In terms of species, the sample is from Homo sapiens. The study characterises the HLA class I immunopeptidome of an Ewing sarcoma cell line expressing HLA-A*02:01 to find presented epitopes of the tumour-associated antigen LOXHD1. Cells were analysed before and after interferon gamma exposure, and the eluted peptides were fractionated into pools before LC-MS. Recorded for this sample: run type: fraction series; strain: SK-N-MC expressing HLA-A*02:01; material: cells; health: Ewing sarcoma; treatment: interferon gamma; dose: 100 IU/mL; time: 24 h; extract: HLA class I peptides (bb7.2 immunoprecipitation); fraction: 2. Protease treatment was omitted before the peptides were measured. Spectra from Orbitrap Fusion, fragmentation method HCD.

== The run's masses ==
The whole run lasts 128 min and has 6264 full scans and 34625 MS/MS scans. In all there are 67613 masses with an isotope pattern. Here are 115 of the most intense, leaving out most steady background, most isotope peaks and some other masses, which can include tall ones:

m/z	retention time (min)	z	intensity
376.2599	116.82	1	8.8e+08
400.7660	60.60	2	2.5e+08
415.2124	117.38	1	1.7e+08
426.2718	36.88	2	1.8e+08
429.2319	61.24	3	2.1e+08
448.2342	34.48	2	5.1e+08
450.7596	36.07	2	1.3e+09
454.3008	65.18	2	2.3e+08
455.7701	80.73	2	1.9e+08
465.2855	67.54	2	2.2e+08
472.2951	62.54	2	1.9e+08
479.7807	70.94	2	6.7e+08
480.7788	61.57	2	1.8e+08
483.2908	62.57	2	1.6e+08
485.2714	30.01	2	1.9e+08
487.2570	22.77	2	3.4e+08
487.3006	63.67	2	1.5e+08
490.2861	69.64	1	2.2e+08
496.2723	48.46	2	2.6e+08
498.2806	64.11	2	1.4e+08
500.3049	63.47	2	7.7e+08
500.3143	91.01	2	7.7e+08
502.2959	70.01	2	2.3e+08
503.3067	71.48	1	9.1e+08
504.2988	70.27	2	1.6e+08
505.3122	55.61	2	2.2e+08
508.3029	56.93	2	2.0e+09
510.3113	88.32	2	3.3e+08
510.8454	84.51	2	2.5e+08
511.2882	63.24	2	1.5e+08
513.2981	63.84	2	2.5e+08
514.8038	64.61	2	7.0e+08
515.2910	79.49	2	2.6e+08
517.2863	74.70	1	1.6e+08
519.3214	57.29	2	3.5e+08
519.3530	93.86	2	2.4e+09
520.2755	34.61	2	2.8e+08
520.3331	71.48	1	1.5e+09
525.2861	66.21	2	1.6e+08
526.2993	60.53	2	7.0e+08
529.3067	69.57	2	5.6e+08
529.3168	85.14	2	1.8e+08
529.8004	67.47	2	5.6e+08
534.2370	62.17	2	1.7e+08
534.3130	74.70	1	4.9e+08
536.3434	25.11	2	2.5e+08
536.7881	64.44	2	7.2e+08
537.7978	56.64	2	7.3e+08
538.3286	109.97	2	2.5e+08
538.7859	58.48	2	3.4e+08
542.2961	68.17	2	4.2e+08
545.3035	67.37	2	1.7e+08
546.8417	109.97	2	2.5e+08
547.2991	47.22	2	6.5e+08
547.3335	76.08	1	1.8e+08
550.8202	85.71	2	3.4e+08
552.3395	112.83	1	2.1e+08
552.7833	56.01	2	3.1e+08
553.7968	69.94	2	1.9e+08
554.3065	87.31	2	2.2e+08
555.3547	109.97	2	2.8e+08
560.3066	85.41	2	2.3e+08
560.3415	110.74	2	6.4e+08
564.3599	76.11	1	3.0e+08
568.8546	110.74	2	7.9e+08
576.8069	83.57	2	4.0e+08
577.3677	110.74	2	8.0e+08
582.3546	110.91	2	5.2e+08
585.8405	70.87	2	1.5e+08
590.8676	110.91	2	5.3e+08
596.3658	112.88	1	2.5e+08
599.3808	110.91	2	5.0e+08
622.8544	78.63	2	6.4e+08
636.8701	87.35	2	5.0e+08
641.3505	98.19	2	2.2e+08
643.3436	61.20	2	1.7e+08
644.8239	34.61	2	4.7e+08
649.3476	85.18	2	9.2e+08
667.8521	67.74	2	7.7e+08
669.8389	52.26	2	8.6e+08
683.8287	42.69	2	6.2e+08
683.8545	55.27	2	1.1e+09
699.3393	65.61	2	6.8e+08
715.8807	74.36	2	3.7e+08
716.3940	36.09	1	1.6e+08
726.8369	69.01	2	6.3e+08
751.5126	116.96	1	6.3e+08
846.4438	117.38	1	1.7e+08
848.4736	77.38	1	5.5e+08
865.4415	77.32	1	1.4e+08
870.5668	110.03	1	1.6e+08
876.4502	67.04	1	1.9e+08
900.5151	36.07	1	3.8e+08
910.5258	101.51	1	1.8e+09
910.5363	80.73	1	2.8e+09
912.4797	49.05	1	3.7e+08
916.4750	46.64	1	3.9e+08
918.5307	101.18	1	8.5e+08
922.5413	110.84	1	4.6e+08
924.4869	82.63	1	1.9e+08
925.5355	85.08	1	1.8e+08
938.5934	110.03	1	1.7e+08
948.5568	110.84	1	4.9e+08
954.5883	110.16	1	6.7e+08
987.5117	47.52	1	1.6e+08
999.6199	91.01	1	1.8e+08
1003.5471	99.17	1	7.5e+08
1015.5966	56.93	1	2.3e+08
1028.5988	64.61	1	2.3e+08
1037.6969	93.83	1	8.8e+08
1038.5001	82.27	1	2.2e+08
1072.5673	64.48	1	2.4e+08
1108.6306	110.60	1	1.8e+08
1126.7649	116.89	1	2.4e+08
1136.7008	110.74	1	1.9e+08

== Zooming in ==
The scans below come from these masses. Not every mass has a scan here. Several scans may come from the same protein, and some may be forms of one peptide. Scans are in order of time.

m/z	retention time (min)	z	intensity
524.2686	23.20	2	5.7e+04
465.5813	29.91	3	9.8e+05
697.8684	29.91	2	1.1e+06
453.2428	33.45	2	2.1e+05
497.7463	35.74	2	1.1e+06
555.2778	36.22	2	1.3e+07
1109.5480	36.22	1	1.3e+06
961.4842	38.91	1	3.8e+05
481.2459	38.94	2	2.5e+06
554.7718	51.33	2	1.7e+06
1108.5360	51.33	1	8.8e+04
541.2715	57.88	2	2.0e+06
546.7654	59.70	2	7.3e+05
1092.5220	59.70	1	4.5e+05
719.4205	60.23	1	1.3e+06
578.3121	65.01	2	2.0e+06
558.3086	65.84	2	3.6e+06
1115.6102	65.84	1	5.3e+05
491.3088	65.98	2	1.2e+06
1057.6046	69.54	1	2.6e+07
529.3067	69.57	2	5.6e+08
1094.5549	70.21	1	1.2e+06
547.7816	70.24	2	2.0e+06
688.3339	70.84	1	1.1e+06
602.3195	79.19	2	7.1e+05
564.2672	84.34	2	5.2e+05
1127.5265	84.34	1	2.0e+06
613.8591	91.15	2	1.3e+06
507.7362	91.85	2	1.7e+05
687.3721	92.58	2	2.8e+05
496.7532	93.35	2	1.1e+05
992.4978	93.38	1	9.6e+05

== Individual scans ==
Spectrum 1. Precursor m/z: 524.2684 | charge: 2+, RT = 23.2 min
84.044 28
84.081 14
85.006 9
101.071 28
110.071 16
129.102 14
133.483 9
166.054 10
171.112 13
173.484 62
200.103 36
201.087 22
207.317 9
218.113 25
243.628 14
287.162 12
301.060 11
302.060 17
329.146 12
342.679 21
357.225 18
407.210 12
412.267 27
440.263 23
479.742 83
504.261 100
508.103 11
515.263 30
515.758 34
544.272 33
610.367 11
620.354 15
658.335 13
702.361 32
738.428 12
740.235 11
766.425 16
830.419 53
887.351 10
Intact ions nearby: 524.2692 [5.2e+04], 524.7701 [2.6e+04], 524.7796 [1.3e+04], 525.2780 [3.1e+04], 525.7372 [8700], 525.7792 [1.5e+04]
Annotated peaks:
| m/z | ion |
|---|---|
| 84.044 | imm Q-NH3 |
| 101.071 | imm Q |
| 200.103 | y2-H2O+ |
| 201.087 | y2-NH3+ |
| 218.113 | y2+ |
| 243.628 | b4-H2O++ |
| 329.146 | y3-NH3+ |
| 342.679 | b6-H2O++ |
| 357.225 | b3+ |
| 440.263 | b4-CH4SO+ |
| 479.742 | b8++ |
| 504.261 | b4+ |
| 515.263 | precursor-H2O++ |
| 515.758 | precursor-NH3++ |
| 544.272 | y5+ |
| 702.361 | b6+ |
| 766.425 | b7-CH4SO+ |
| 830.419 | b7+ |
Match: RLSM(+15.99)PTQQA
Est. probability: 90%
Source protein: ETS-related transcription factor Elf-2 (ELF2, Q15723)

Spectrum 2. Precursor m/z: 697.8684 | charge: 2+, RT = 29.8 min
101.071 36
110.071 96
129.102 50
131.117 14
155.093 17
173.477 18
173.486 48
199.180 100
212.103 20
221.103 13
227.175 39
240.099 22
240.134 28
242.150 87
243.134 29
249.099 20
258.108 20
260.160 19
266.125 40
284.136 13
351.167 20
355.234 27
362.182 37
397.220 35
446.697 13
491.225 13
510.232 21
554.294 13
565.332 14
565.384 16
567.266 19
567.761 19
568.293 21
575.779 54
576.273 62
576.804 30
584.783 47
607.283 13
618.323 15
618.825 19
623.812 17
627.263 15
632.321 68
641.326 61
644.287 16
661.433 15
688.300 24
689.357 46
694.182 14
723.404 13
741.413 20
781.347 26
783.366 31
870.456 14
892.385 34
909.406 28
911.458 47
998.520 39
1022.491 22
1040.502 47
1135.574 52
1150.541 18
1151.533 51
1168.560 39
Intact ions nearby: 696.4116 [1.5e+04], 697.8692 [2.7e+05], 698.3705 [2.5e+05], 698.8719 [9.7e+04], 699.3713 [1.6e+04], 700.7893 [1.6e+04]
Annotated peaks:
| m/z | ion |
|---|---|
| 101.071 | imm Q |
| 110.071 | imm H |
| 199.180 | a2+ |
| 227.175 | b2+ |
| 240.099 | internal QE-H2O |
| 242.150 | y2-H2O+ |
| 243.134 | y2-NH3+ |
| 258.108 | internal QE |
| 260.160 | y2+ |
| 266.125 | internal QH |
| 355.234 | b3+ |
| 397.220 | y3+ |
| 568.293 | b9++ |
| 575.779 | y9-H2O++ |
| 576.273 | y9-NH3++ |
| 584.783 | y9++ |
| 623.812 | b10-NH3++ |
| 632.321 | b10++ |
| 641.326 | y10++ |
| 689.357 | precursor-NH3++ |
| 723.404 | b6-H2O+ |
| 741.413 | b6+ |
| 783.366 | y6+ |
| 870.456 | b7+ |
| 911.458 | y7+ |
| 998.520 | b8+ |
| 1022.491 | y8-H2O+ |
| 1040.502 | y8+ |
| 1135.574 | b9+ |
| 1150.541 | y9-H2O+ |
| 1151.533 | y9-NH3+ |
| 1168.560 | y9+ |
Match: ILQEKEEQHQL
Est. probability: 99%
Source protein: Eukaryotic translation initiation factor 3 subunit A (EIF3A, Q14152)

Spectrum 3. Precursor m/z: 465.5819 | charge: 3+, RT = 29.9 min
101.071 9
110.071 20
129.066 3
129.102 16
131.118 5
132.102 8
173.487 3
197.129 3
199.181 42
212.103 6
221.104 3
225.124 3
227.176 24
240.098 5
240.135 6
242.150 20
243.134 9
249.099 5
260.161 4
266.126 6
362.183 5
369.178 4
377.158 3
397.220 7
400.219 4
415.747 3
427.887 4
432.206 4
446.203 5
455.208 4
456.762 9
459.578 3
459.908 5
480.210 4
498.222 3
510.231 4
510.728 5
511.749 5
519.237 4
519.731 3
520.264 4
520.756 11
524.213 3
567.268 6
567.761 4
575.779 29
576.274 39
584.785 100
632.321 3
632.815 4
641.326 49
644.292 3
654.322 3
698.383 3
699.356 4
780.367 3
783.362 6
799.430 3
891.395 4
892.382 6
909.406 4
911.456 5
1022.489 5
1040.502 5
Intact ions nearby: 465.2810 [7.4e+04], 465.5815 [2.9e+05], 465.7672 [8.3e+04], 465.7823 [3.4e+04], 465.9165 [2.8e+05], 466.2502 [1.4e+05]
Same neutral mass as scan 2, at another charge and at about the same time. The peaks in common include scan 2's b10++, y2+, y3+, y6+, y7+, y8+, y9++ and y10++.
Annotated peaks:
| m/z | ion |
|---|---|
| 101.071 | imm Q |
| 110.071 | imm H |
| 132.102 | y1+ |
| 199.181 | a2+ |
| 227.176 | b2+ |
| 242.150 | y2-H2O+ |
| 243.134 | y2-NH3+ |
| 260.161 | y2+ |
| 266.126 | internal QH |
| 397.220 | y3+ |
| 427.887 | y10+++ |
| 459.578 | precursor-H2O+++ |
| 459.908 | precursor-NH3+++ |
| 511.749 | y8-H2O++ |
| 520.756 | y8++ |
| 524.213 | internal EEQH |
| 575.779 | y9-H2O++ |
| 576.274 | y9-NH3++ |
| 584.785 | y9++ |
| 632.321 | b10++ |
| 632.815 | y10-NH3++ |
| 641.326 | y10++ |
| 654.322 | y5+ |
| 783.362 | y6+ |
| 911.456 | y7+ |
| 1022.489 | y8-H2O+ |
| 1040.502 | y8+ |
Match: ILQEKEEQHQL
Est. probability: 99%
Source protein: Eukaryotic translation initiation factor 3 subunit A (EIF3A, Q14152)

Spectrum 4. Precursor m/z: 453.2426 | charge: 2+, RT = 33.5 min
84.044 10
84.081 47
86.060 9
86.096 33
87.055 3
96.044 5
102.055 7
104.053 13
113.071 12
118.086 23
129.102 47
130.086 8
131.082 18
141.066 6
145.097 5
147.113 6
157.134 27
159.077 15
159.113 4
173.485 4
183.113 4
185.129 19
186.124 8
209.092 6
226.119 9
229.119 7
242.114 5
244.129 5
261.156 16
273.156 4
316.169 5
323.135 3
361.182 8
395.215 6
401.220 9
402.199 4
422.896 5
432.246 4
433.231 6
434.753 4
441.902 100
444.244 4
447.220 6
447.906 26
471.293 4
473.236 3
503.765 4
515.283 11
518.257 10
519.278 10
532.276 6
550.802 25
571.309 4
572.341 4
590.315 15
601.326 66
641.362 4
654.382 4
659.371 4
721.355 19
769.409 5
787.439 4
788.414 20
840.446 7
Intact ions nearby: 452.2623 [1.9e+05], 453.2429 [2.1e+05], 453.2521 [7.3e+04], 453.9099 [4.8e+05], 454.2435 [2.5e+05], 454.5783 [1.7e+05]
Annotated peaks:
| m/z | ion |
|---|---|
| 84.044 | imm E-H2O |
| 84.081 | imm K-NH3 |
| 86.096 | imm L/I |
| 102.055 | imm E |
| 104.053 | imm M |
| 118.086 | y1+ |
| 157.134 | a2+ |
| 185.129 | b2+ |
| 229.119 | y2-H2O+ |
| 273.156 | internal SGK |
| 316.169 | b3+ |
| 361.182 | y7++ |
| 402.199 | internal SGKE |
| 432.246 | y4+ |
| 519.278 | y5+ |
| 590.315 | y6+ |
| 721.355 | y7+ |
Match: ALMASGKEV
Est. probability: 99%
Source protein: Tetratricopeptide repeat protein 13 (TTC13, Q8NBP0)

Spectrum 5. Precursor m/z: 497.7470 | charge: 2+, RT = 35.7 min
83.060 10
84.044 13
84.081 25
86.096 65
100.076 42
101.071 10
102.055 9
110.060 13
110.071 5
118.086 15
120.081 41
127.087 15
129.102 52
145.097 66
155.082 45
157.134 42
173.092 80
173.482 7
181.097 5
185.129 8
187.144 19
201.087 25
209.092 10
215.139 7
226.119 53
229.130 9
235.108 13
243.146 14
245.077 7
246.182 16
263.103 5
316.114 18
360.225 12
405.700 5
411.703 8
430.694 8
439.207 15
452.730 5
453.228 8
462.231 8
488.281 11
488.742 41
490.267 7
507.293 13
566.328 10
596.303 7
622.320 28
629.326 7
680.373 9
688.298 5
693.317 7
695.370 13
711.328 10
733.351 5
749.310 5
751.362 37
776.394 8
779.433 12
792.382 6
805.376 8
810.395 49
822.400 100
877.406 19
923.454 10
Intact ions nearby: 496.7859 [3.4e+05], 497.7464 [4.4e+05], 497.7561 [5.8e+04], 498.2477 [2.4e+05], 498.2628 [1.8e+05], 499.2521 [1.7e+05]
Annotated peaks:
| m/z | ion |
|---|---|
| 84.044 | imm E-H2O |
| 84.081 | imm K-NH3 |
| 100.076 | y1-H2O+ |
| 102.055 | imm E |
| 118.086 | y1+ |
| 120.081 | imm F |
| 145.097 | a2+ |
| 155.082 | b2-H2O+ |
| 173.092 | b2+ |
| 201.087 | internal AE |
| 226.119 | b3-H2O+ |
| 235.108 | internal DF-CO |
| 243.146 | internal NK |
| 245.077 | internal ED |
| 246.182 | y2+ |
| 263.103 | internal DF |
| 316.114 | internal AED |
| 360.225 | y3+ |
| 411.703 | y7++ |
| 430.694 | b8-NH3++ |
| 439.207 | b8++ |
| 462.231 | y8++ |
| 488.742 | precursor-H2O++ |
| 490.267 | y4-NH3+ |
| 507.293 | y4+ |
| 622.320 | y5+ |
| 733.351 | y6-H2O+ |
| 749.310 | b7+ |
| 751.362 | y6+ |
| 805.376 | y7-NH3+ |
| 822.400 | y7+ |
| 877.406 | b8+ |
| 923.454 | y8+ |
Match: ATAEDFNKV
Est. probability: 99%
Source protein: Engulfment and cell motility protein 2 (ELMO2, Q96JJ3)

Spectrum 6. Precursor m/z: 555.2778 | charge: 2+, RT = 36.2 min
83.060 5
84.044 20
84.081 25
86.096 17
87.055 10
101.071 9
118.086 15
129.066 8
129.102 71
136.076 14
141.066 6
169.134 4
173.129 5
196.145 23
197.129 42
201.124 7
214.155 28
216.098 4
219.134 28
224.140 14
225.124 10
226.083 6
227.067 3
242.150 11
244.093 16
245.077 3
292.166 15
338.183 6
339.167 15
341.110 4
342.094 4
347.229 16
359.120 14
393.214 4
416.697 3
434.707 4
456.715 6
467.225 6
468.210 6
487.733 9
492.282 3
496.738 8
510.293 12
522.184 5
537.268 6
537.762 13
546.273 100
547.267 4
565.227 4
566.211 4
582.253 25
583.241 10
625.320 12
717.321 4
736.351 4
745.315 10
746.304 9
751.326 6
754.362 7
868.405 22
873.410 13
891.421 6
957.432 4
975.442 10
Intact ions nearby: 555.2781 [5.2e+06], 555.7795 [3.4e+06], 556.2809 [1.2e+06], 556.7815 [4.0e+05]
Annotated peaks:
| m/z | ion |
|---|---|
| 84.044 | imm E-H2O |
| 84.081 | imm K-NH3 |
| 86.096 | imm L/I |
| 87.055 | imm N |
| 101.071 | a1+ |
| 118.086 | y1+ |
| 136.076 | imm Y |
| 201.124 | y2-H2O+ |
| 214.155 | a2+ |
| 216.098 | internal NE-CO |
| 219.134 | y2+ |
| 224.140 | b2-H2O+ |
| 225.124 | b2-NH3+ |
| 226.083 | internal NE-H2O |
| 227.067 | internal ED-H2O |
| 242.150 | b2+ |
| 244.093 | internal NE |
| 245.077 | internal ED |
| 292.166 | internal YK |
| 338.183 | b3-H2O+ |
| 339.167 | b3-NH3+ |
| 341.110 | internal NED-H2O |
| 347.229 | y3+ |
| 359.120 | internal NED |
| 393.214 | internal YKT |
| 434.707 | y7++ |
| 467.225 | b4-H2O+ |
| 468.210 | b4-NH3+ |
| 487.733 | b8-H2O++ |
| 492.282 | y4-H2O+ |
| 496.738 | b8++ |
| 510.293 | y4+ |
| 522.184 | internal NEDY |
| 546.273 | precursor-H2O++ |
| 582.253 | b5-H2O+ |
| 583.241 | b5-NH3+ |
| 625.320 | y5+ |
| 736.351 | y6-H2O+ |
| 745.315 | b6-H2O+ |
| 746.304 | b6-NH3+ |
| 754.362 | y6+ |
| 868.405 | y7+ |
| 873.410 | b7-H2O+ |
| 891.421 | b7+ |
| 975.442 | b8-NH3+ |
Match: QLNEDYKTV
Est. probability: 99%
Source protein: Ubiquitin carboxyl-terminal hydrolase 48 (USP48, Q86UV5)

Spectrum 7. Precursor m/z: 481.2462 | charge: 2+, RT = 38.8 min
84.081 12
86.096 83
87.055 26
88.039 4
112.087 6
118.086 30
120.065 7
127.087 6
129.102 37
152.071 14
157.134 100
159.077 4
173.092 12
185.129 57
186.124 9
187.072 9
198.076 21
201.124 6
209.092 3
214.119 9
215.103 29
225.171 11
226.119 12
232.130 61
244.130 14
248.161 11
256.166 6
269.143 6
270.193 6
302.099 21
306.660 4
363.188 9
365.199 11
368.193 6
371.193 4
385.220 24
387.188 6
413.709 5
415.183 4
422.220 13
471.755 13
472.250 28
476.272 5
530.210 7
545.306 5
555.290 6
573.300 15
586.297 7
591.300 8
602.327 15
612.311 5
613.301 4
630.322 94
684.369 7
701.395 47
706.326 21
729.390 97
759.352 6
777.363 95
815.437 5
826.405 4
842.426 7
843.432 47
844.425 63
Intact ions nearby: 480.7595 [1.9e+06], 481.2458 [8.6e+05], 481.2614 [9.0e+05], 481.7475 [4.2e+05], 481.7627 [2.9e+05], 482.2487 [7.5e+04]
Annotated peaks:
| m/z | ion |
|---|---|
| 84.081 | imm K-NH3 |
| 86.096 | imm L/I |
| 88.039 | imm D |
| 120.065 | y1+ |
| 157.134 | a2+ |
| 185.129 | b2+ |
| 248.161 | y2+ |
| 256.166 | b3+ |
| 302.099 | internal ADD |
| 363.188 | y3+ |
| 371.193 | b4+ |
| 415.183 | internal LADD |
| 476.272 | y4+ |
| 591.300 | y5+ |
| 706.326 | y6+ |
| 759.352 | y7-H2O+ |
| 777.363 | y7+ |
| 842.426 | b8+ |
Match: ALADDIDKT
Est. probability: 99%
Source protein: Apolipoprotein L6 (APOL6, Q9BWW8)
Likely co-fragmented peptide: RLDSTGVNV, charge 2, m/z 480.76; its peaks: y1+ 118.086, y2+ 232.130, b2+ 270.193, b3+ 385.220, b4+ 472.250, b5+ 573.300, b6+ 630.322, b7+ 729.390, b8+ 843.432

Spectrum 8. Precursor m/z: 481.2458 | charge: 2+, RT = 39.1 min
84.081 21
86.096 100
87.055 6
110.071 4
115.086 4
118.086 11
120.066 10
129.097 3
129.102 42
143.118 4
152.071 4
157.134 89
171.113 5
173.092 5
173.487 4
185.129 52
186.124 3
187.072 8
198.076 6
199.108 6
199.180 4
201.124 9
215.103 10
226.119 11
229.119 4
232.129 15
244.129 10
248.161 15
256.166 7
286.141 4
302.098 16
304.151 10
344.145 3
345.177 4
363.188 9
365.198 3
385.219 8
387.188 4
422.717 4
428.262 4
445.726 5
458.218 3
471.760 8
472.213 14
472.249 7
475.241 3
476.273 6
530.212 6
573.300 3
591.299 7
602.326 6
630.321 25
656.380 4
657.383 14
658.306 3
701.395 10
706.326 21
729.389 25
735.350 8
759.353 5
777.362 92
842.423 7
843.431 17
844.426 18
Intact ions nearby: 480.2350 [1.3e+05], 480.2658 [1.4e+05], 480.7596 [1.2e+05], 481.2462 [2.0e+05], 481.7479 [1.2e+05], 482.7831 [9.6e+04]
The same precursor as scan 7 and at about the same time. Recurring here: scan 7's b8+, y1+, y2+, y3+, y4+, y5+, y6+ and y7+.
Annotated peaks:
| m/z | ion |
|---|---|
| 84.081 | imm K-NH3 |
| 86.096 | imm L/I |
| 120.066 | y1+ |
| 157.134 | a2+ |
| 185.129 | b2+ |
| 187.072 | internal AD |
| 201.124 | internal DI-CO |
| 229.119 | internal DI |
| 244.129 | internal DK |
| 248.161 | y2+ |
| 256.166 | b3+ |
| 302.098 | internal ADD |
| 344.145 | internal DDI |
| 345.177 | y3-H2O+ |
| 363.188 | y3+ |
| 445.726 | y8++ |
| 476.273 | y4+ |
| 591.299 | y5+ |
| 706.326 | y6+ |
| 759.353 | y7-H2O+ |
| 777.362 | y7+ |
| 842.423 | b8+ |
Match: ALADDIDKT
Est. probability: 99%
Source protein: Apolipoprotein L6 (APOL6, Q9BWW8)
Likely co-fragmented peptide: RLDSTGVNV, charge 2, m/z 480.76; its peaks: y1+ 118.086, y2+ 232.129, b3+ 385.219, b4+ 472.249, b5+ 573.300, b6+ 630.321, b7+ 729.389, b8+ 843.431

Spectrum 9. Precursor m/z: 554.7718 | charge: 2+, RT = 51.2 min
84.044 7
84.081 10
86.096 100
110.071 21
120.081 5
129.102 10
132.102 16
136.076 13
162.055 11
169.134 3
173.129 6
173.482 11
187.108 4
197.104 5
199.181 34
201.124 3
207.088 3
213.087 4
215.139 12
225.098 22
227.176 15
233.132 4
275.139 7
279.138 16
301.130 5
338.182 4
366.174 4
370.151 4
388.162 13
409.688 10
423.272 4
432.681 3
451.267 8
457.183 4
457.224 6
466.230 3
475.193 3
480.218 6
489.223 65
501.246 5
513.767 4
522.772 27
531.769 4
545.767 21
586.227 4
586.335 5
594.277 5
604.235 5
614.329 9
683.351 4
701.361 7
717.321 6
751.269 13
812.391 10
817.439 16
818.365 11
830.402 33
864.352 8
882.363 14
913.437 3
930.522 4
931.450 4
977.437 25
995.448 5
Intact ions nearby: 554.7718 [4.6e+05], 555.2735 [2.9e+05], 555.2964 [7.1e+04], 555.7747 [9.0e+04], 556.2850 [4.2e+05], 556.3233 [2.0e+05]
Annotated peaks:
| m/z | ion |
|---|---|
| 84.044 | imm E-H2O |
| 86.096 | imm L/I |
| 110.071 | imm H |
| 132.102 | y1+ |
| 136.076 | imm Y |
| 173.129 | internal LS-CO |
| 197.104 | internal SH-CO |
| 199.181 | a2+ |
| 201.124 | internal LS |
| 207.088 | internal SH-H2O |
| 215.139 | y2-CH4SO+ |
| 225.098 | internal SH |
| 227.176 | b2+ |
| 279.138 | y2+ |
| 301.130 | internal HY |
| 338.182 | internal LSH |
| 370.151 | internal SHY-H2O |
| 388.162 | internal SHY |
| 423.272 | a4+ |
| 432.681 | y7-H2O++ |
| 451.267 | b4+ |
| 475.193 | internal SHYS |
| 480.218 | b8-H2O++ |
| 489.223 | b8++ |
| 501.246 | internal LSHY |
| 522.772 | precursor-CH4SO++ |
| 545.767 | precursor-H2O++ |
| 586.335 | a5+ |
| 594.277 | y5-CH4SO+ |
| 614.329 | b5+ |
| 683.351 | b6-H2O+ |
| 701.361 | b6+ |
| 812.391 | b7-H2O+ |
| 818.365 | y7-CH4SO+ |
| 830.402 | b7+ |
| 864.352 | y7-H2O+ |
| 882.363 | y7+ |
| 913.437 | b8-CH4SO+ |
| 931.450 | y8-CH4SO+ |
| 977.437 | b8+ |
| 995.448 | y8+ |
Match: LLSHYSEM(+15.99)L
Est. probability: 99%
Source protein: Engulfment and cell motility protein 2 (ELMO2, Q96JJ3)

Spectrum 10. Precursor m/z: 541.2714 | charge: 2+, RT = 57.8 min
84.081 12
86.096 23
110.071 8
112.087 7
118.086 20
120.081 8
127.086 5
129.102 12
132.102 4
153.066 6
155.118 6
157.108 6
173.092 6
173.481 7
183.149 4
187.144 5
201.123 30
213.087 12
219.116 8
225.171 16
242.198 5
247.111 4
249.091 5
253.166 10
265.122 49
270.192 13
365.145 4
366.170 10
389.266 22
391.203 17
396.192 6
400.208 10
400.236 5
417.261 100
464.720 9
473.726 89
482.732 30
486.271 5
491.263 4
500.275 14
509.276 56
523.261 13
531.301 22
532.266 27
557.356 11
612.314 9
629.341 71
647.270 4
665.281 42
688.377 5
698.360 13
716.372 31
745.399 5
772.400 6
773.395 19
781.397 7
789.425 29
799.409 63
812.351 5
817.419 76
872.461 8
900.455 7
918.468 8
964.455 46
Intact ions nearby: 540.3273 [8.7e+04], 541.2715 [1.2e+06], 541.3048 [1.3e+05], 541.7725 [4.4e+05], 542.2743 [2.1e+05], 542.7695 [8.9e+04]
Annotated peaks:
| m/z | ion |
|---|---|
| 86.096 | imm L/I |
| 112.087 | imm R-NH3 |
| 120.081 | imm F |
| 201.123 | y2-CH4SO+ |
| 242.198 | internal LR-CO |
| 247.111 | y2-H2O+ |
| 265.122 | y2+ |
| 270.192 | internal LR |
| 366.170 | y3+ |
| 389.266 | a3+ |
| 400.208 | b7-H2O++ |
| 400.236 | b3-NH3+ |
| 417.261 | b3+ |
| 509.276 | precursor-CH4SO++ |
| 532.266 | precursor-H2O++ |
| 647.270 | y6-H2O+ |
| 665.281 | y6+ |
| 688.377 | a6+ |
| 698.360 | b6-H2O+ |
| 716.372 | b6+ |
| 789.425 | a7+ |
| 799.409 | b7-H2O+ |
| 817.419 | b7+ |
Match: FLRPSDTVM(+15.99)
Est. probability: 60%
Source protein: Suppressor of tumorigenicity 7 protein-like (ST7L, Q8TDW4), if the peptide is right

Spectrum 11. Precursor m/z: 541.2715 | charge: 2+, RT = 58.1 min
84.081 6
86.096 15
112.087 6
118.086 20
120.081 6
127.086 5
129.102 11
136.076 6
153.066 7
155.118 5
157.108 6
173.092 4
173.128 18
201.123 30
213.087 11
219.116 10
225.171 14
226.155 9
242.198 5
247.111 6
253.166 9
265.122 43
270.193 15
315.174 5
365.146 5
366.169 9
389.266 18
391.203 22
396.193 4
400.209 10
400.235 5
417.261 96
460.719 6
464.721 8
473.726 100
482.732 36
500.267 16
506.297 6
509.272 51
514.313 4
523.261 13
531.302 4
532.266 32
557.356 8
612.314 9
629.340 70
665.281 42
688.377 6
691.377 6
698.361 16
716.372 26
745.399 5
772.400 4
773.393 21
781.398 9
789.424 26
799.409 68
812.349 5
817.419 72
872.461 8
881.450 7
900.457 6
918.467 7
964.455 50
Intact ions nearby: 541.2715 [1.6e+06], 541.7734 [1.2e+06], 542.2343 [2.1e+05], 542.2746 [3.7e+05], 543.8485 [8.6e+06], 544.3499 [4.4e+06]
Annotated peaks:
| m/z | ion |
|---|---|
| 86.096 | imm L/I |
| 112.087 | imm R-NH3 |
| 120.081 | imm F |
| 201.123 | y2-CH4SO+ |
| 247.111 | y2-H2O+ |
| 265.122 | y2+ |
| 366.169 | y3+ |
| 389.266 | a3+ |
| 400.209 | b7-H2O++ |
| 400.235 | b3-NH3+ |
| 417.261 | b3+ |
| 509.272 | precursor-CH4SO++ |
| 514.313 | b4+ |
| 532.266 | precursor-H2O++ |
| 665.281 | y6+ |
| 688.377 | a6+ |
| 698.361 | b6-H2O+ |
| 716.372 | b6+ |
| 789.424 | a7+ |
| 799.409 | b7-H2O+ |
| 817.419 | b7+ |
Match: FLRPSDTVM(+15.99)
Est. probability: 65%
Not ruled out: FLRPDSTVM(+15.99) - 10%
The order of two neighbouring residues is in doubt.
Source protein: Suppressor of tumorigenicity 7 protein-like (ST7L, Q8TDW4), if the peptide is right

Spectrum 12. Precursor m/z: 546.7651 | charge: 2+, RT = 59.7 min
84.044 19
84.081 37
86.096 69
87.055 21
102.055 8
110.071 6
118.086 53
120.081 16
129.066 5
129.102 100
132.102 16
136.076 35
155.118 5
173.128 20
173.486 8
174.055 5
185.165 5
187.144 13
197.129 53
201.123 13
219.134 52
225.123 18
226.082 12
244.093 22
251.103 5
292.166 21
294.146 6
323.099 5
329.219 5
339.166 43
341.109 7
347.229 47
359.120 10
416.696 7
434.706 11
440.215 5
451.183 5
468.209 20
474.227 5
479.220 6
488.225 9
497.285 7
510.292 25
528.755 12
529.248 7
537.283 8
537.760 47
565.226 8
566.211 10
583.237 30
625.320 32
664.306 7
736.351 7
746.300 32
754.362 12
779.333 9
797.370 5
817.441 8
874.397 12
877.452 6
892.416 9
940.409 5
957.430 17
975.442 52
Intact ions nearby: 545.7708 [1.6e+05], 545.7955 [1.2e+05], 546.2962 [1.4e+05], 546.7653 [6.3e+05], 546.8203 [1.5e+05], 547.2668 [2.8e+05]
Relative to scan 6, this peptide measures about 17.03 Da lighter. The peaks in common include that scan's y1+, y2+, y3+, y4+, y5+, y6+ and y7++. Shifted by that mass, divided by the ion's charge: that scan's b2+ to 225.123, b7+ to 874.397, b8++ to 488.225.
Annotated peaks:
| m/z | ion |
|---|---|
| 84.044 | a1+ |
| 84.081 | imm K-NH3 |
| 86.096 | imm L/I |
| 87.055 | imm N |
| 102.055 | imm E |
| 118.086 | y1+ |
| 136.076 | imm Y |
| 197.129 | a2+ |
| 201.123 | y2-H2O+ |
| 219.134 | y2+ |
| 225.123 | b2+ |
| 226.082 | internal NE-H2O |
| 244.093 | internal NE |
| 292.166 | internal YK |
| 329.219 | y3-H2O+ |
| 339.166 | b3+ |
| 341.109 | internal NED-H2O |
| 347.229 | y3+ |
| 359.120 | internal NED |
| 434.706 | y7++ |
| 440.215 | a4+ |
| 451.183 | b4-NH3+ |
| 468.209 | b4+ |
| 479.220 | b8-H2O++ |
| 488.225 | b8++ |
| 510.292 | y4+ |
| 537.760 | precursor-H2O++ |
| 565.226 | b5-H2O+ |
| 566.211 | b5-NH3+ |
| 583.237 | b5+ |
| 625.320 | y5+ |
| 736.351 | y6-H2O+ |
| 746.300 | b6+ |
| 754.362 | y6+ |
| 874.397 | b7+ |
| 957.430 | b8-H2O+ |
| 975.442 | b8+ |
Match: (-17.03)-QLNEDYKTV
Est. probability: 99%
Source protein: Ubiquitin carboxyl-terminal hydrolase 48 (USP48, Q86UV5)

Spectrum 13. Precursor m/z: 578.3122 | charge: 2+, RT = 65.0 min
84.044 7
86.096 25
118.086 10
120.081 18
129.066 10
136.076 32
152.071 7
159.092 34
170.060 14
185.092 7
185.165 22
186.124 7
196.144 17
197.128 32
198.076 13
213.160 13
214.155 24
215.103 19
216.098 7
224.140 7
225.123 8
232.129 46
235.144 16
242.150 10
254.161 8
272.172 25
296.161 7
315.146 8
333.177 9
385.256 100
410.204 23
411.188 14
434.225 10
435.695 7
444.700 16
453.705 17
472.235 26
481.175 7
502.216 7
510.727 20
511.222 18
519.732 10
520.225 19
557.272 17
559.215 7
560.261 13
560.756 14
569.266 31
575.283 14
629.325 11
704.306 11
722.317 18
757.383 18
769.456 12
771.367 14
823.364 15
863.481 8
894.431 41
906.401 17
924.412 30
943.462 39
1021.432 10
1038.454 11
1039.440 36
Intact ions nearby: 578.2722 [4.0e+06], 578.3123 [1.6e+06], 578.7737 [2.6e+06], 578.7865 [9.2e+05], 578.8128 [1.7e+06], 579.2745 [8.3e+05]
Annotated peaks:
| m/z | ion |
|---|---|
| 84.044 | imm E-H2O |
| 86.096 | imm L/I |
| 159.092 | imm W |
| 185.165 | a2+ |
| 213.160 | b2+ |
| 385.256 | y3+ |
| 472.235 | y7++ |
| 559.215 | internal WQED |
| 629.325 | y5+ |
| 757.383 | y6+ |
| 771.367 | b6+ |
| 943.462 | y7+ |
Match: IVWQEDPRL
Est. probability: 99%
Source protein: Nucleolar protein 8 (NOL8, Q76FK4)
Likely co-fragmented peptide: QIADFM(+15.99)TTNV, charge 2, m/z 578.27; its peaks: y1+ 118.086, y2+ 232.129, b2+ 242.150, y3+ 333.177, y4+ 434.225, b5+ 575.283, b6+ 722.317, b7+ 823.364, b8+ 924.412, b9+ 1038.454

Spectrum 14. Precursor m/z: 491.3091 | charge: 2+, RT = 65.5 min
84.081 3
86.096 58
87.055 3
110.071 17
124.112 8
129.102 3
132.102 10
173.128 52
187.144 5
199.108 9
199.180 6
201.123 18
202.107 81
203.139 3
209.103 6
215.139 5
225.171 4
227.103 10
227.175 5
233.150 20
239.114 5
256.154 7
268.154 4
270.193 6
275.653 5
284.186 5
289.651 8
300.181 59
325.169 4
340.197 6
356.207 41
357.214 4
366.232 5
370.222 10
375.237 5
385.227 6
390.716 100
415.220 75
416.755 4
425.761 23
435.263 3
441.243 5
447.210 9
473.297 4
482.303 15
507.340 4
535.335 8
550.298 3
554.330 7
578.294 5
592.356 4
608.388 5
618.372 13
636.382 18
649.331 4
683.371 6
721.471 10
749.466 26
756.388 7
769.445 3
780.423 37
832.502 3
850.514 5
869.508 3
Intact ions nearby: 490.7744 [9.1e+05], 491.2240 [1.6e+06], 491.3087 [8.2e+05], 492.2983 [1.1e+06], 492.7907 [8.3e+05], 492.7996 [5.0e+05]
Annotated peaks:
| m/z | ion |
|---|---|
| 86.096 | imm L/I |
| 132.102 | y1+ |
| 215.139 | y2-H2O+ |
| 233.150 | y2+ |
| 270.193 | b2+ |
| 366.232 | b7-H2O++ |
| 375.237 | b7++ |
| 416.755 | b8-H2O++ |
| 425.761 | b8++ |
| 482.303 | precursor-H2O++ |
| 507.340 | a5+ |
| 535.335 | b5+ |
| 608.388 | a6+ |
| 618.372 | b6-H2O+ |
| 636.382 | b6+ |
| 721.471 | a7+ |
| 749.466 | b7+ |
| 832.502 | b8-H2O+ |
| 850.514 | b8+ |
Match: RLPPATLTL
Est. probability: 99%
Source protein: LYR motif-containing protein 2 (LYRM2, Q9NU23)
Likely co-fragmented peptide: SLPELTHAL, charge 2, m/z 490.77; its peaks: b2+ 201.123, y2+ 203.139, y3+ 340.197, y4+ 441.243, y5+ 554.330, y6+ 683.371, y7+ 780.423

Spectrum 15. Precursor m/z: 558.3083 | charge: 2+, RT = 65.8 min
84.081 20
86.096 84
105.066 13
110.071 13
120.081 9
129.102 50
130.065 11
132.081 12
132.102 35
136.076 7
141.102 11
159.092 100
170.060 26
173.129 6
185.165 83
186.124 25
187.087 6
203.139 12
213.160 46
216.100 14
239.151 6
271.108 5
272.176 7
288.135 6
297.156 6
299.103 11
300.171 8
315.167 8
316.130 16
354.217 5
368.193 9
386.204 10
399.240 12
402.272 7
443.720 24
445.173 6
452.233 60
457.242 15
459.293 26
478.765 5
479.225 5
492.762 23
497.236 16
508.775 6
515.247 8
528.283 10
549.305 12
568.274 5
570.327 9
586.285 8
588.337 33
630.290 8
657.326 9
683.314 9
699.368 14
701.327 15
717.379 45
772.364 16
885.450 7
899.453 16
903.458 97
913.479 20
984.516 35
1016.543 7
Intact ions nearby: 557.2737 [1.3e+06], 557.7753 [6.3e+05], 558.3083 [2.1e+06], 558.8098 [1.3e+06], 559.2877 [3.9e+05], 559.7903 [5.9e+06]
Annotated peaks:
| m/z | ion |
|---|---|
| 84.081 | imm K-NH3 |
| 86.096 | imm L/I |
| 132.102 | y1+ |
| 159.092 | imm W |
| 185.165 | a2+ |
| 186.124 | internal GK |
| 203.139 | y2+ |
| 213.160 | b2+ |
| 272.176 | internal LW-CO |
| 288.135 | internal WE-CO |
| 297.156 | internal EGK-H2O |
| 300.171 | internal LW |
| 315.167 | internal EGK |
| 316.130 | internal WE |
| 386.204 | internal EGKA |
| 399.240 | b3+ |
| 402.272 | y4+ |
| 443.720 | y8-NH3++ |
| 445.173 | internal WEE |
| 452.233 | y8++ |
| 457.242 | b8++ |
| 459.293 | y5+ |
| 492.762 | b9++ |
| 508.775 | y9++ |
| 528.283 | b4+ |
| 549.305 | precursor-H2O++ |
| 570.327 | y6-H2O+ |
| 588.337 | y6+ |
| 657.326 | b5+ |
| 699.368 | y7-H2O+ |
| 717.379 | y7+ |
| 885.450 | y8-H2O+ |
| 903.458 | y8+ |
| 913.479 | b8+ |
| 984.516 | b9+ |
| 1016.543 | y9+ |
Match: VLWEEGKAAL
Est. probability: 99%
Source protein: Symplekin (SYMPK, Q92797)

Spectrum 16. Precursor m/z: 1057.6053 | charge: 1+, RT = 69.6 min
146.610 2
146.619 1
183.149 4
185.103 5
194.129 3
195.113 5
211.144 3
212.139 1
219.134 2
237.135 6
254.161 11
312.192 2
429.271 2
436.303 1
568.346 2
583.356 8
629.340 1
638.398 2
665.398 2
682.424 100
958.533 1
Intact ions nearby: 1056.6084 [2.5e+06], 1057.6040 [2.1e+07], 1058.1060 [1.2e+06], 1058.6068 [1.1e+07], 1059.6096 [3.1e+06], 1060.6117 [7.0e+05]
Annotated peaks:
| m/z | ion |
|---|---|
| 183.149 | internal PL-CO |
| 211.144 | internal PL |
| 219.134 | y2+ |
| 254.161 | internal PR |
| 312.192 | internal PLT |
| 429.271 | y4+ |
| 568.346 | y5-NH3+ |
| 629.340 | b5+ |
| 665.398 | y6-NH3+ |
| 682.424 | y6+ |
Match: FLDPRPLTV
Est. probability: 90%
Source protein: Cytochrome P450 1B1 (CYP1B1, Q16678)

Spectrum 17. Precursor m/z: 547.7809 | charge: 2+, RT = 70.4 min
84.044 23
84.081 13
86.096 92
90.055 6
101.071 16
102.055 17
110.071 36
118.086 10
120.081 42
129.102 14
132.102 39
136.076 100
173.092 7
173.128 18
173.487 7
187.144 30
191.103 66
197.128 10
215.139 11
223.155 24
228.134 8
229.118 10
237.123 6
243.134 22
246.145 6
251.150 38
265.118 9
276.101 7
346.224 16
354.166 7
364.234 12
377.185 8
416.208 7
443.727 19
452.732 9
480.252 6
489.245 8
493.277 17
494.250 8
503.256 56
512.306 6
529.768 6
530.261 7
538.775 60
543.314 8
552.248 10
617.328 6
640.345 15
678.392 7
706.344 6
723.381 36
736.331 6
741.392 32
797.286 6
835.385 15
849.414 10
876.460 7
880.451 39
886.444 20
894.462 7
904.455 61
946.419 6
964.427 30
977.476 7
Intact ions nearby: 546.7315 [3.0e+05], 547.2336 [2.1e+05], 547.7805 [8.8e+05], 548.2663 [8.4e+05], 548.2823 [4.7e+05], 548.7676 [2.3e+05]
Annotated peaks:
| m/z | ion |
|---|---|
| 84.044 | imm E-H2O |
| 86.096 | imm L/I |
| 90.055 | y1+ |
| 102.055 | imm E |
| 110.071 | imm H |
| 120.081 | imm F |
| 136.076 | imm Y |
| 173.092 | y2-H2O+ |
| 191.103 | y2+ |
| 215.139 | internal IE-CO |
| 223.155 | a2+ |
| 237.123 | internal TY-CO |
| 243.134 | internal IE |
| 251.150 | b2+ |
| 265.118 | internal TY |
| 346.224 | b3-H2O+ |
| 354.166 | y3+ |
| 364.234 | b3+ |
| 443.727 | b7-H2O++ |
| 452.732 | b7++ |
| 493.277 | b4+ |
| 494.250 | b8-H2O++ |
| 503.256 | b8++ |
| 538.775 | precursor-H2O++ |
| 640.345 | b5+ |
| 723.381 | b6-H2O+ |
| 741.392 | b6+ |
| 876.460 | a7+ |
| 886.444 | b7-H2O+ |
| 904.455 | b7+ |
Match: HLIEFTYTA
Est. probability: 99%
Source protein: Zinc finger protein 131 (ZNF131, P52739)
Likely co-fragmented peptide: YLM(+15.99)QPSLQV, charge 2, m/z 547.78; its peaks: y1+ 118.086, y2+ 246.145, y5+ 543.314, b4+ 552.248, b6+ 736.331, b7+ 849.414, b8+ 977.476

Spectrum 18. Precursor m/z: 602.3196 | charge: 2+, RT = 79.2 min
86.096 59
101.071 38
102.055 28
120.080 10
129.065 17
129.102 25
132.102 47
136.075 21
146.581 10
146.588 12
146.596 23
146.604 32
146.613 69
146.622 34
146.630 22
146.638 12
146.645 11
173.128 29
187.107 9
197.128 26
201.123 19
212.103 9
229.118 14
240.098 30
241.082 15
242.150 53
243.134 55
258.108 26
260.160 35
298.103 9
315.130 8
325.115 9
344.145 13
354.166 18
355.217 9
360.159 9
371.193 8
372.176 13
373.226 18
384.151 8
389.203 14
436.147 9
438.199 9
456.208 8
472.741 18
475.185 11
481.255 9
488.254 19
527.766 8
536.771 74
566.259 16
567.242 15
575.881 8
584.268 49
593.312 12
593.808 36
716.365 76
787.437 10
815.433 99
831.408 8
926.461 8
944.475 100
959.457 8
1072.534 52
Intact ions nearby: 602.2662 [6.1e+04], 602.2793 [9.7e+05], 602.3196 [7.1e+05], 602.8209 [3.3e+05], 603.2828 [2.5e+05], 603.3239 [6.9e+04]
Annotated peaks:
| m/z | ion |
|---|---|
| 86.096 | imm L/I |
| 101.071 | imm Q |
| 102.055 | imm E |
| 132.102 | y1+ |
| 201.123 | internal DL-CO |
| 229.118 | internal DL |
| 240.098 | internal EQ-H2O |
| 242.150 | y2-H2O+ |
| 243.134 | y2-NH3+ |
| 258.108 | internal EQ |
| 260.160 | y2+ |
| 344.145 | internal DLD |
| 355.217 | b3-H2O+ |
| 360.159 | internal LMD |
| 371.193 | y3-H2O+ |
| 372.176 | y3-NH3+ |
| 373.226 | b3+ |
| 389.203 | y3+ |
| 472.741 | b8++ |
| 475.185 | internal MDLD |
| 488.254 | b4+ |
| 527.766 | b9-H2O++ |
| 536.771 | b9++ |
| 593.312 | precursor-H2O++ |
| 593.808 | precursor-NH3++ |
| 716.365 | b6+ |
| 787.437 | a7+ |
| 815.433 | b7+ |
| 831.408 | y7+ |
| 926.461 | b8-H2O+ |
| 944.475 | b8+ |
| 1072.534 | b9+ |
Match: KLMDLDVEQL
Est. probability: 99%
Source protein: Proliferating cell nuclear antigen (PCNA, P12004)

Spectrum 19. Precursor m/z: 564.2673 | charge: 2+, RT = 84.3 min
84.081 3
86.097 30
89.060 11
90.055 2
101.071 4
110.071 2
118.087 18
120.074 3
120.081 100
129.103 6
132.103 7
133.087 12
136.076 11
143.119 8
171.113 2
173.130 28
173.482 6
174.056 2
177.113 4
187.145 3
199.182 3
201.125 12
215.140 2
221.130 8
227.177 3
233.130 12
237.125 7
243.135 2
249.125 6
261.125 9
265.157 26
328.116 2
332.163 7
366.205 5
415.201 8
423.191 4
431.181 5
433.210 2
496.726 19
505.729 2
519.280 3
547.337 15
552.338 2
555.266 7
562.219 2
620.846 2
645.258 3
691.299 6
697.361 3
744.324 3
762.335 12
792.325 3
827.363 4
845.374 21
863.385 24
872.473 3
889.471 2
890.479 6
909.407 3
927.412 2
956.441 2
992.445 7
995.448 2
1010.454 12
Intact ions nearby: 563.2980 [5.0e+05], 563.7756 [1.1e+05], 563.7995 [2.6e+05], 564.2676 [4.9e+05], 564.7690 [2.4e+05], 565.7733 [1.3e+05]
Annotated peaks:
| m/z | ion |
|---|---|
| 118.087 | y1+ |
| 120.081 | imm F |
| 136.076 | imm Y |
| 173.130 | a2+ |
| 201.125 | b2+ |
| 221.130 | internal TF-CO |
| 233.130 | internal PY-CO |
| 249.125 | internal TF |
| 261.125 | internal PY |
| 265.157 | y2+ |
| 328.116 | internal DDP |
| 332.163 | internal PYA |
| 366.205 | y3+ |
| 431.181 | b4+ |
| 433.210 | internal PYAT |
| 555.266 | precursor-H2O++ |
| 691.299 | b6+ |
| 697.361 | y6+ |
| 744.324 | b7-H2O+ |
| 762.335 | b7+ |
| 845.374 | b8-H2O+ |
| 863.385 | b8+ |
| 909.407 | y8-H2O+ |
| 927.412 | y8+ |
| 992.445 | b9-H2O+ |
| 1010.454 | b9+ |
Match: TVDDPYATFV
Est. probability: 99%
Source protein: Cofilin-1 (CFL1, P23528)

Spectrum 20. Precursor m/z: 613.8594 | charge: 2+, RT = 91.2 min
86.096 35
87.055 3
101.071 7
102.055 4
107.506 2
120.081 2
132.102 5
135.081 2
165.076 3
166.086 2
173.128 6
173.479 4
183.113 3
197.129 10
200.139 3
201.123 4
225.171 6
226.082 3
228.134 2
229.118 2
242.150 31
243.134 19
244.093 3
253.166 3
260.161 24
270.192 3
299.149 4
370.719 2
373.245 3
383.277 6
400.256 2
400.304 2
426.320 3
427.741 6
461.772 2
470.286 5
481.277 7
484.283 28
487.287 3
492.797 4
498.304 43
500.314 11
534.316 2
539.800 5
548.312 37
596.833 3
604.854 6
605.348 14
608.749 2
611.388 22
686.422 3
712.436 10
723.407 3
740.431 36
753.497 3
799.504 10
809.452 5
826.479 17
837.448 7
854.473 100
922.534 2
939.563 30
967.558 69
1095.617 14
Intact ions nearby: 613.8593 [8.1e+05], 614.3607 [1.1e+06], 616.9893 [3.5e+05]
Annotated peaks:
| m/z | ion |
|---|---|
| 86.096 | imm L/I |
| 87.055 | imm N |
| 101.071 | imm Q |
| 102.055 | imm E |
| 132.102 | y1+ |
| 200.139 | internal NI-CO |
| 201.123 | internal LD-CO |
| 226.082 | internal EN-H2O |
| 228.134 | internal NI |
| 229.118 | internal LD |
| 242.150 | y2-H2O+ |
| 243.134 | y2-NH3+ |
| 244.093 | internal EN |
| 253.166 | b2-NH3+ |
| 260.161 | y2+ |
| 270.192 | b2+ |
| 370.719 | b6++ |
| 373.245 | y3+ |
| 383.277 | b3+ |
| 427.741 | b7++ |
| 481.277 | b4-NH3+ |
| 484.283 | b8++ |
| 487.287 | y4+ |
| 498.304 | b4+ |
| 539.800 | b9-NH3++ |
| 548.312 | b9++ |
| 604.854 | precursor-H2O++ |
| 605.348 | precursor-NH3++ |
| 611.388 | b5+ |
| 712.436 | a6+ |
| 723.407 | b6-NH3+ |
| 740.431 | b6+ |
| 826.479 | a7+ |
| 837.448 | b7-NH3+ |
| 854.473 | b7+ |
| 939.563 | a8+ |
| 967.558 | b8+ |
| 1095.617 | b9+ |
Match: RLLDLENIQI
Est. probability: 99%
Source protein: Engulfment and cell motility protein 2 (ELMO2, Q96JJ3) (or a close relative)

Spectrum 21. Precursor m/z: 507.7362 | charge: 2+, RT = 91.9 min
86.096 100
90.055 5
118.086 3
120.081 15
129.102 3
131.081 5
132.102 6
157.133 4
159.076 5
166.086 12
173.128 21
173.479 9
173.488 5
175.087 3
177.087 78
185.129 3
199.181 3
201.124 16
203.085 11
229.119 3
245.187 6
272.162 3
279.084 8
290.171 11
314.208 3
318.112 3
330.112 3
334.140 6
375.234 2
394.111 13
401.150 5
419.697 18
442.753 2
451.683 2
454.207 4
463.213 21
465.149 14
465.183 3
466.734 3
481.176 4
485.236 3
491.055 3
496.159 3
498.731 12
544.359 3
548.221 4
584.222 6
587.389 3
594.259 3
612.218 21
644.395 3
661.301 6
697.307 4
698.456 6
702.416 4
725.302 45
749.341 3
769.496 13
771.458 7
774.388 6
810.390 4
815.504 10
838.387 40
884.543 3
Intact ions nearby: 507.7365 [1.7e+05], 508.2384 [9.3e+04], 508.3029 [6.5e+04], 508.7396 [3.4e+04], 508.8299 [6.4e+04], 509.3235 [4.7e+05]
Annotated peaks:
| m/z | ion |
|---|---|
| 86.096 | imm L/I |
| 90.055 | y1+ |
| 120.081 | imm F |
| 159.076 | y2-H2O+ |
| 173.128 | internal LS-CO |
| 177.087 | y2+ |
| 201.124 | internal LS |
| 272.162 | y3-H2O+ |
| 279.084 | b2+ |
| 290.171 | y3+ |
| 314.208 | internal ILS |
| 318.112 | internal MDA |
| 330.112 | b3-CH4SO+ |
| 334.140 | internal DAF |
| 394.111 | b3+ |
| 401.150 | b4-CH4SO+ |
| 465.149 | b4+ |
| 465.183 | internal MDAF |
| 498.731 | precursor-H2O++ |
| 548.221 | b5-CH4SO+ |
| 584.222 | a5+ |
| 612.218 | b5+ |
| 661.301 | b6-CH4SO+ |
| 697.307 | a6+ |
| 725.302 | b6+ |
| 774.388 | b7-CH4SO+ |
| 810.390 | a7+ |
| 838.387 | b7+ |
Match: M(+15.99)MDAFILSA
Est. probability: 70%
Not ruled out: MM(+15.99)DAFILSA - 30%
The doubt is over which residue is modified.
Source protein: Cytochrome P450 1B1 (CYP1B1, Q16678)

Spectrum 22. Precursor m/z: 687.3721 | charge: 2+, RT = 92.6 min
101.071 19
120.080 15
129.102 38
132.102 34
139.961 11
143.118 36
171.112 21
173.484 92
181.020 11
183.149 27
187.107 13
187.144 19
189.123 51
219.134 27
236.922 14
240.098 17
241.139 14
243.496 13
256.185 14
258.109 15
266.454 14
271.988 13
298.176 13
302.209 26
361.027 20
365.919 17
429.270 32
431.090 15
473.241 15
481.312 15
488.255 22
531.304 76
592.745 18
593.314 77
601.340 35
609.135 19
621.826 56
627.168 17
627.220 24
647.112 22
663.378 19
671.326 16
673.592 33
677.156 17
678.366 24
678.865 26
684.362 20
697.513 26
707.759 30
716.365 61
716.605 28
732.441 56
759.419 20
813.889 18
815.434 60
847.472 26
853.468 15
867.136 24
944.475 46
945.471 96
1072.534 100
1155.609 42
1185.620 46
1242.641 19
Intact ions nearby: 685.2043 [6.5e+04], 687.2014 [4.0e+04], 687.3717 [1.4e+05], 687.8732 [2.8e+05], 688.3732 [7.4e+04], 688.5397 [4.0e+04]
Compared with scan 18, the neutral mass is about 170.11 Da heavier. Shared peaks include that scan's b4+, b6+, b7+, b8+, b9+ and y1+. Moved by the same mass, divided by the ion's charge: scan 18's b9++ to 621.826 (b11++ here).
Annotated peaks:
| m/z | ion |
|---|---|
| 101.071 | imm Q |
| 132.102 | y1+ |
| 171.112 | y2-H2O+ |
| 189.123 | y2+ |
| 302.209 | y3+ |
| 473.241 | internal LMDL |
| 488.255 | b4+ |
| 593.314 | b10++ |
| 601.340 | b5+ |
| 621.826 | b11++ |
| 678.366 | precursor-H2O++ |
| 678.865 | precursor-NH3++ |
| 716.365 | b6+ |
| 815.434 | b7+ |
| 944.475 | b8+ |
| 1072.534 | b9+ |
| 1185.620 | b10+ |
| 1242.641 | b11+ |
Match: KLMDLDVEQLGI
Est. probability: 99%
Source protein: Proliferating cell nuclear antigen (PCNA, P12004)

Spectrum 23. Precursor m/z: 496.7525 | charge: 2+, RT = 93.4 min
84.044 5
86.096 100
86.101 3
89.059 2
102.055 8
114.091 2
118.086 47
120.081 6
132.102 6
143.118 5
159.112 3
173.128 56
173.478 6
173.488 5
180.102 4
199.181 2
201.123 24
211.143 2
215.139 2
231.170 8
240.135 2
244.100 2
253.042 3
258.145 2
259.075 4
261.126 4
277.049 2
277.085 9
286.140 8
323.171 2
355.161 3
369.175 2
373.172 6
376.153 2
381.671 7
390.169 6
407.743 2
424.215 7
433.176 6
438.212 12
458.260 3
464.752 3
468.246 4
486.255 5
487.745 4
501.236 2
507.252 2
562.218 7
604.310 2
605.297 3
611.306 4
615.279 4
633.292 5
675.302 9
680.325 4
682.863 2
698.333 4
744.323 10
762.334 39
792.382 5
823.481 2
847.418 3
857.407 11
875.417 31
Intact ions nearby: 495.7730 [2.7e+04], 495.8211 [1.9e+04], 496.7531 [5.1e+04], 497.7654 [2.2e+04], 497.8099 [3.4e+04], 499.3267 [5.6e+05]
Annotated peaks:
| m/z | ion |
|---|---|
| 84.044 | imm E-H2O |
| 86.096 | imm L/I |
| 102.055 | imm E |
| 118.086 | y1+ |
| 173.128 | a2+ |
| 201.123 | b2+ |
| 231.170 | y2+ |
| 240.135 | b3-H2O+ |
| 258.145 | b3+ |
| 259.075 | internal M(+15.99)E-H2O |
| 261.126 | internal LM(+15.99) |
| 277.085 | internal M(+15.99)E |
| 286.140 | internal LGD |
| 355.161 | b4-H2O+ |
| 373.172 | b4+ |
| 376.153 | internal DLM(+15.99) |
| 390.169 | internal LM(+15.99)E |
| 433.176 | internal GDLM(+15.99) |
| 458.260 | a5+ |
| 464.752 | precursor-CH4SO++ |
| 468.246 | b5-H2O+ |
| 486.255 | b5+ |
| 487.745 | precursor-H2O++ |
| 507.252 | y4+ |
| 605.297 | a6+ |
| 615.279 | b6-H2O+ |
| 633.292 | b6+ |
| 698.333 | b7-CH4SO+ |
| 744.323 | b7-H2O+ |
| 762.334 | b7+ |
| 792.382 | y7+ |
| 847.418 | a8+ |
| 857.407 | b8-H2O+ |
| 875.417 | b8+ |
Match: SLGDLM(+15.99)ELV
Est. probability: 99%
Source protein: Exonuclease V (EXO5, Q9H790)

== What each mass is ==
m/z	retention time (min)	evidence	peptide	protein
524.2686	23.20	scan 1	RLSM(+15.99)PTQQA	ELF2
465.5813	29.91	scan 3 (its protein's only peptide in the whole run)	ILQEKEEQHQL	EIF3A (rests on one peptide)
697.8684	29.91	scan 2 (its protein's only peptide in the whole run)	ILQEKEEQHQL	EIF3A (rests on one peptide)
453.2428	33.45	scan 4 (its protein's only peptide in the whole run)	ALMASGKEV	TTC13 (rests on one peptide)
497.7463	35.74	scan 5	ATAEDFNKV	ELMO2
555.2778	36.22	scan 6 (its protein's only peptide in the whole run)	QLNEDYKTV	USP48 (rests on one peptide)
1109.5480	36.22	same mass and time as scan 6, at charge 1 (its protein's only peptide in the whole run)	QLNEDYKTV	USP48 (rests on one peptide)
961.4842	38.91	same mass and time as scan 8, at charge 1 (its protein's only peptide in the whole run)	ALADDIDKT	APOL6 (rests on one peptide)
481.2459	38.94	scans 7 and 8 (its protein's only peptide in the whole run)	ALADDIDKT	APOL6 (rests on one peptide)
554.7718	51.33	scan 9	LLSHYSEM(+15.99)L	ELMO2
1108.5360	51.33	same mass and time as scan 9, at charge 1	LLSHYSEM(+15.99)L	ELMO2
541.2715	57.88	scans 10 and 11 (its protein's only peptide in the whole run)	FLRPSDTVM(+15.99) (uncertain)	ST7L, if the peptide is right (rests on one peptide)
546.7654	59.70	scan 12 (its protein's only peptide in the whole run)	(-17.03)-QLNEDYKTV	USP48 (rests on one peptide)
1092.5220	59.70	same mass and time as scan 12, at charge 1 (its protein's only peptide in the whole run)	(-17.03)-QLNEDYKTV	USP48 (rests on one peptide)
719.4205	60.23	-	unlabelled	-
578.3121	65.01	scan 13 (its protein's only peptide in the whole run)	IVWQEDPRL	NOL8 (rests on one peptide)
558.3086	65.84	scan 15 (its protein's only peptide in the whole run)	VLWEEGKAAL	SYMPK (rests on one peptide)
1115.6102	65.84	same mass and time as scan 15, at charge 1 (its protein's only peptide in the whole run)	VLWEEGKAAL	SYMPK (rests on one peptide)
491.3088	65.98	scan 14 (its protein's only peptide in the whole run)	RLPPATLTL	LYRM2 (rests on one peptide)
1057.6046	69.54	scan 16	FLDPRPLTV	CYP1B1
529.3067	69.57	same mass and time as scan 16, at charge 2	FLDPRPLTV	CYP1B1
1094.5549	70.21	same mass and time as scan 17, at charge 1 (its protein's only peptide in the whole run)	HLIEFTYTA	ZNF131 (rests on one peptide)
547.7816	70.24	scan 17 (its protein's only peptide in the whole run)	HLIEFTYTA	ZNF131 (rests on one peptide)
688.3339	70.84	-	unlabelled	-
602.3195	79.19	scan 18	KLMDLDVEQL	PCNA
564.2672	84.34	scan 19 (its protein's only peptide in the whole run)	TVDDPYATFV	CFL1 (rests on one peptide)
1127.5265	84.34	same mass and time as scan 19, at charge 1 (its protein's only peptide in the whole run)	TVDDPYATFV	CFL1 (rests on one peptide)
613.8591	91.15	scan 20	RLLDLENIQI	ELMO2 (or a close relative)
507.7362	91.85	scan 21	M(+15.99)MDAFILSA (site uncertain)	CYP1B1
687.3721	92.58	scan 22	KLMDLDVEQLGI	PCNA
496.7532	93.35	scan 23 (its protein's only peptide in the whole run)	SLGDLM(+15.99)ELV	EXO5 (rests on one peptide)
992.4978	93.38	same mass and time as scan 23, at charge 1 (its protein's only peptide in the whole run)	SLGDLM(+15.99)ELV	EXO5 (rests on one peptide)

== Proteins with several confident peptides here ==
- Scans 5, 9 and 20: 3 peptides of Engulfment and cell motility protein 2 (ELMO2, Q96JJ3). These scans cover residues 139-147, 465-473 and 690-699 of its 720 residues. 1 of the peptides could also come from a close relative.
- Scans 16 and 21: 2 peptides of Cytochrome P450 1B1 (CYP1B1, Q16678). These scans cover residues 190-198 and 292-300 of its 543 residues.
- Scans 18 and 22: 2 peptides of Proliferating cell nuclear antigen (PCNA, P12004). These scans cover residues 117-128 of its 261 residues.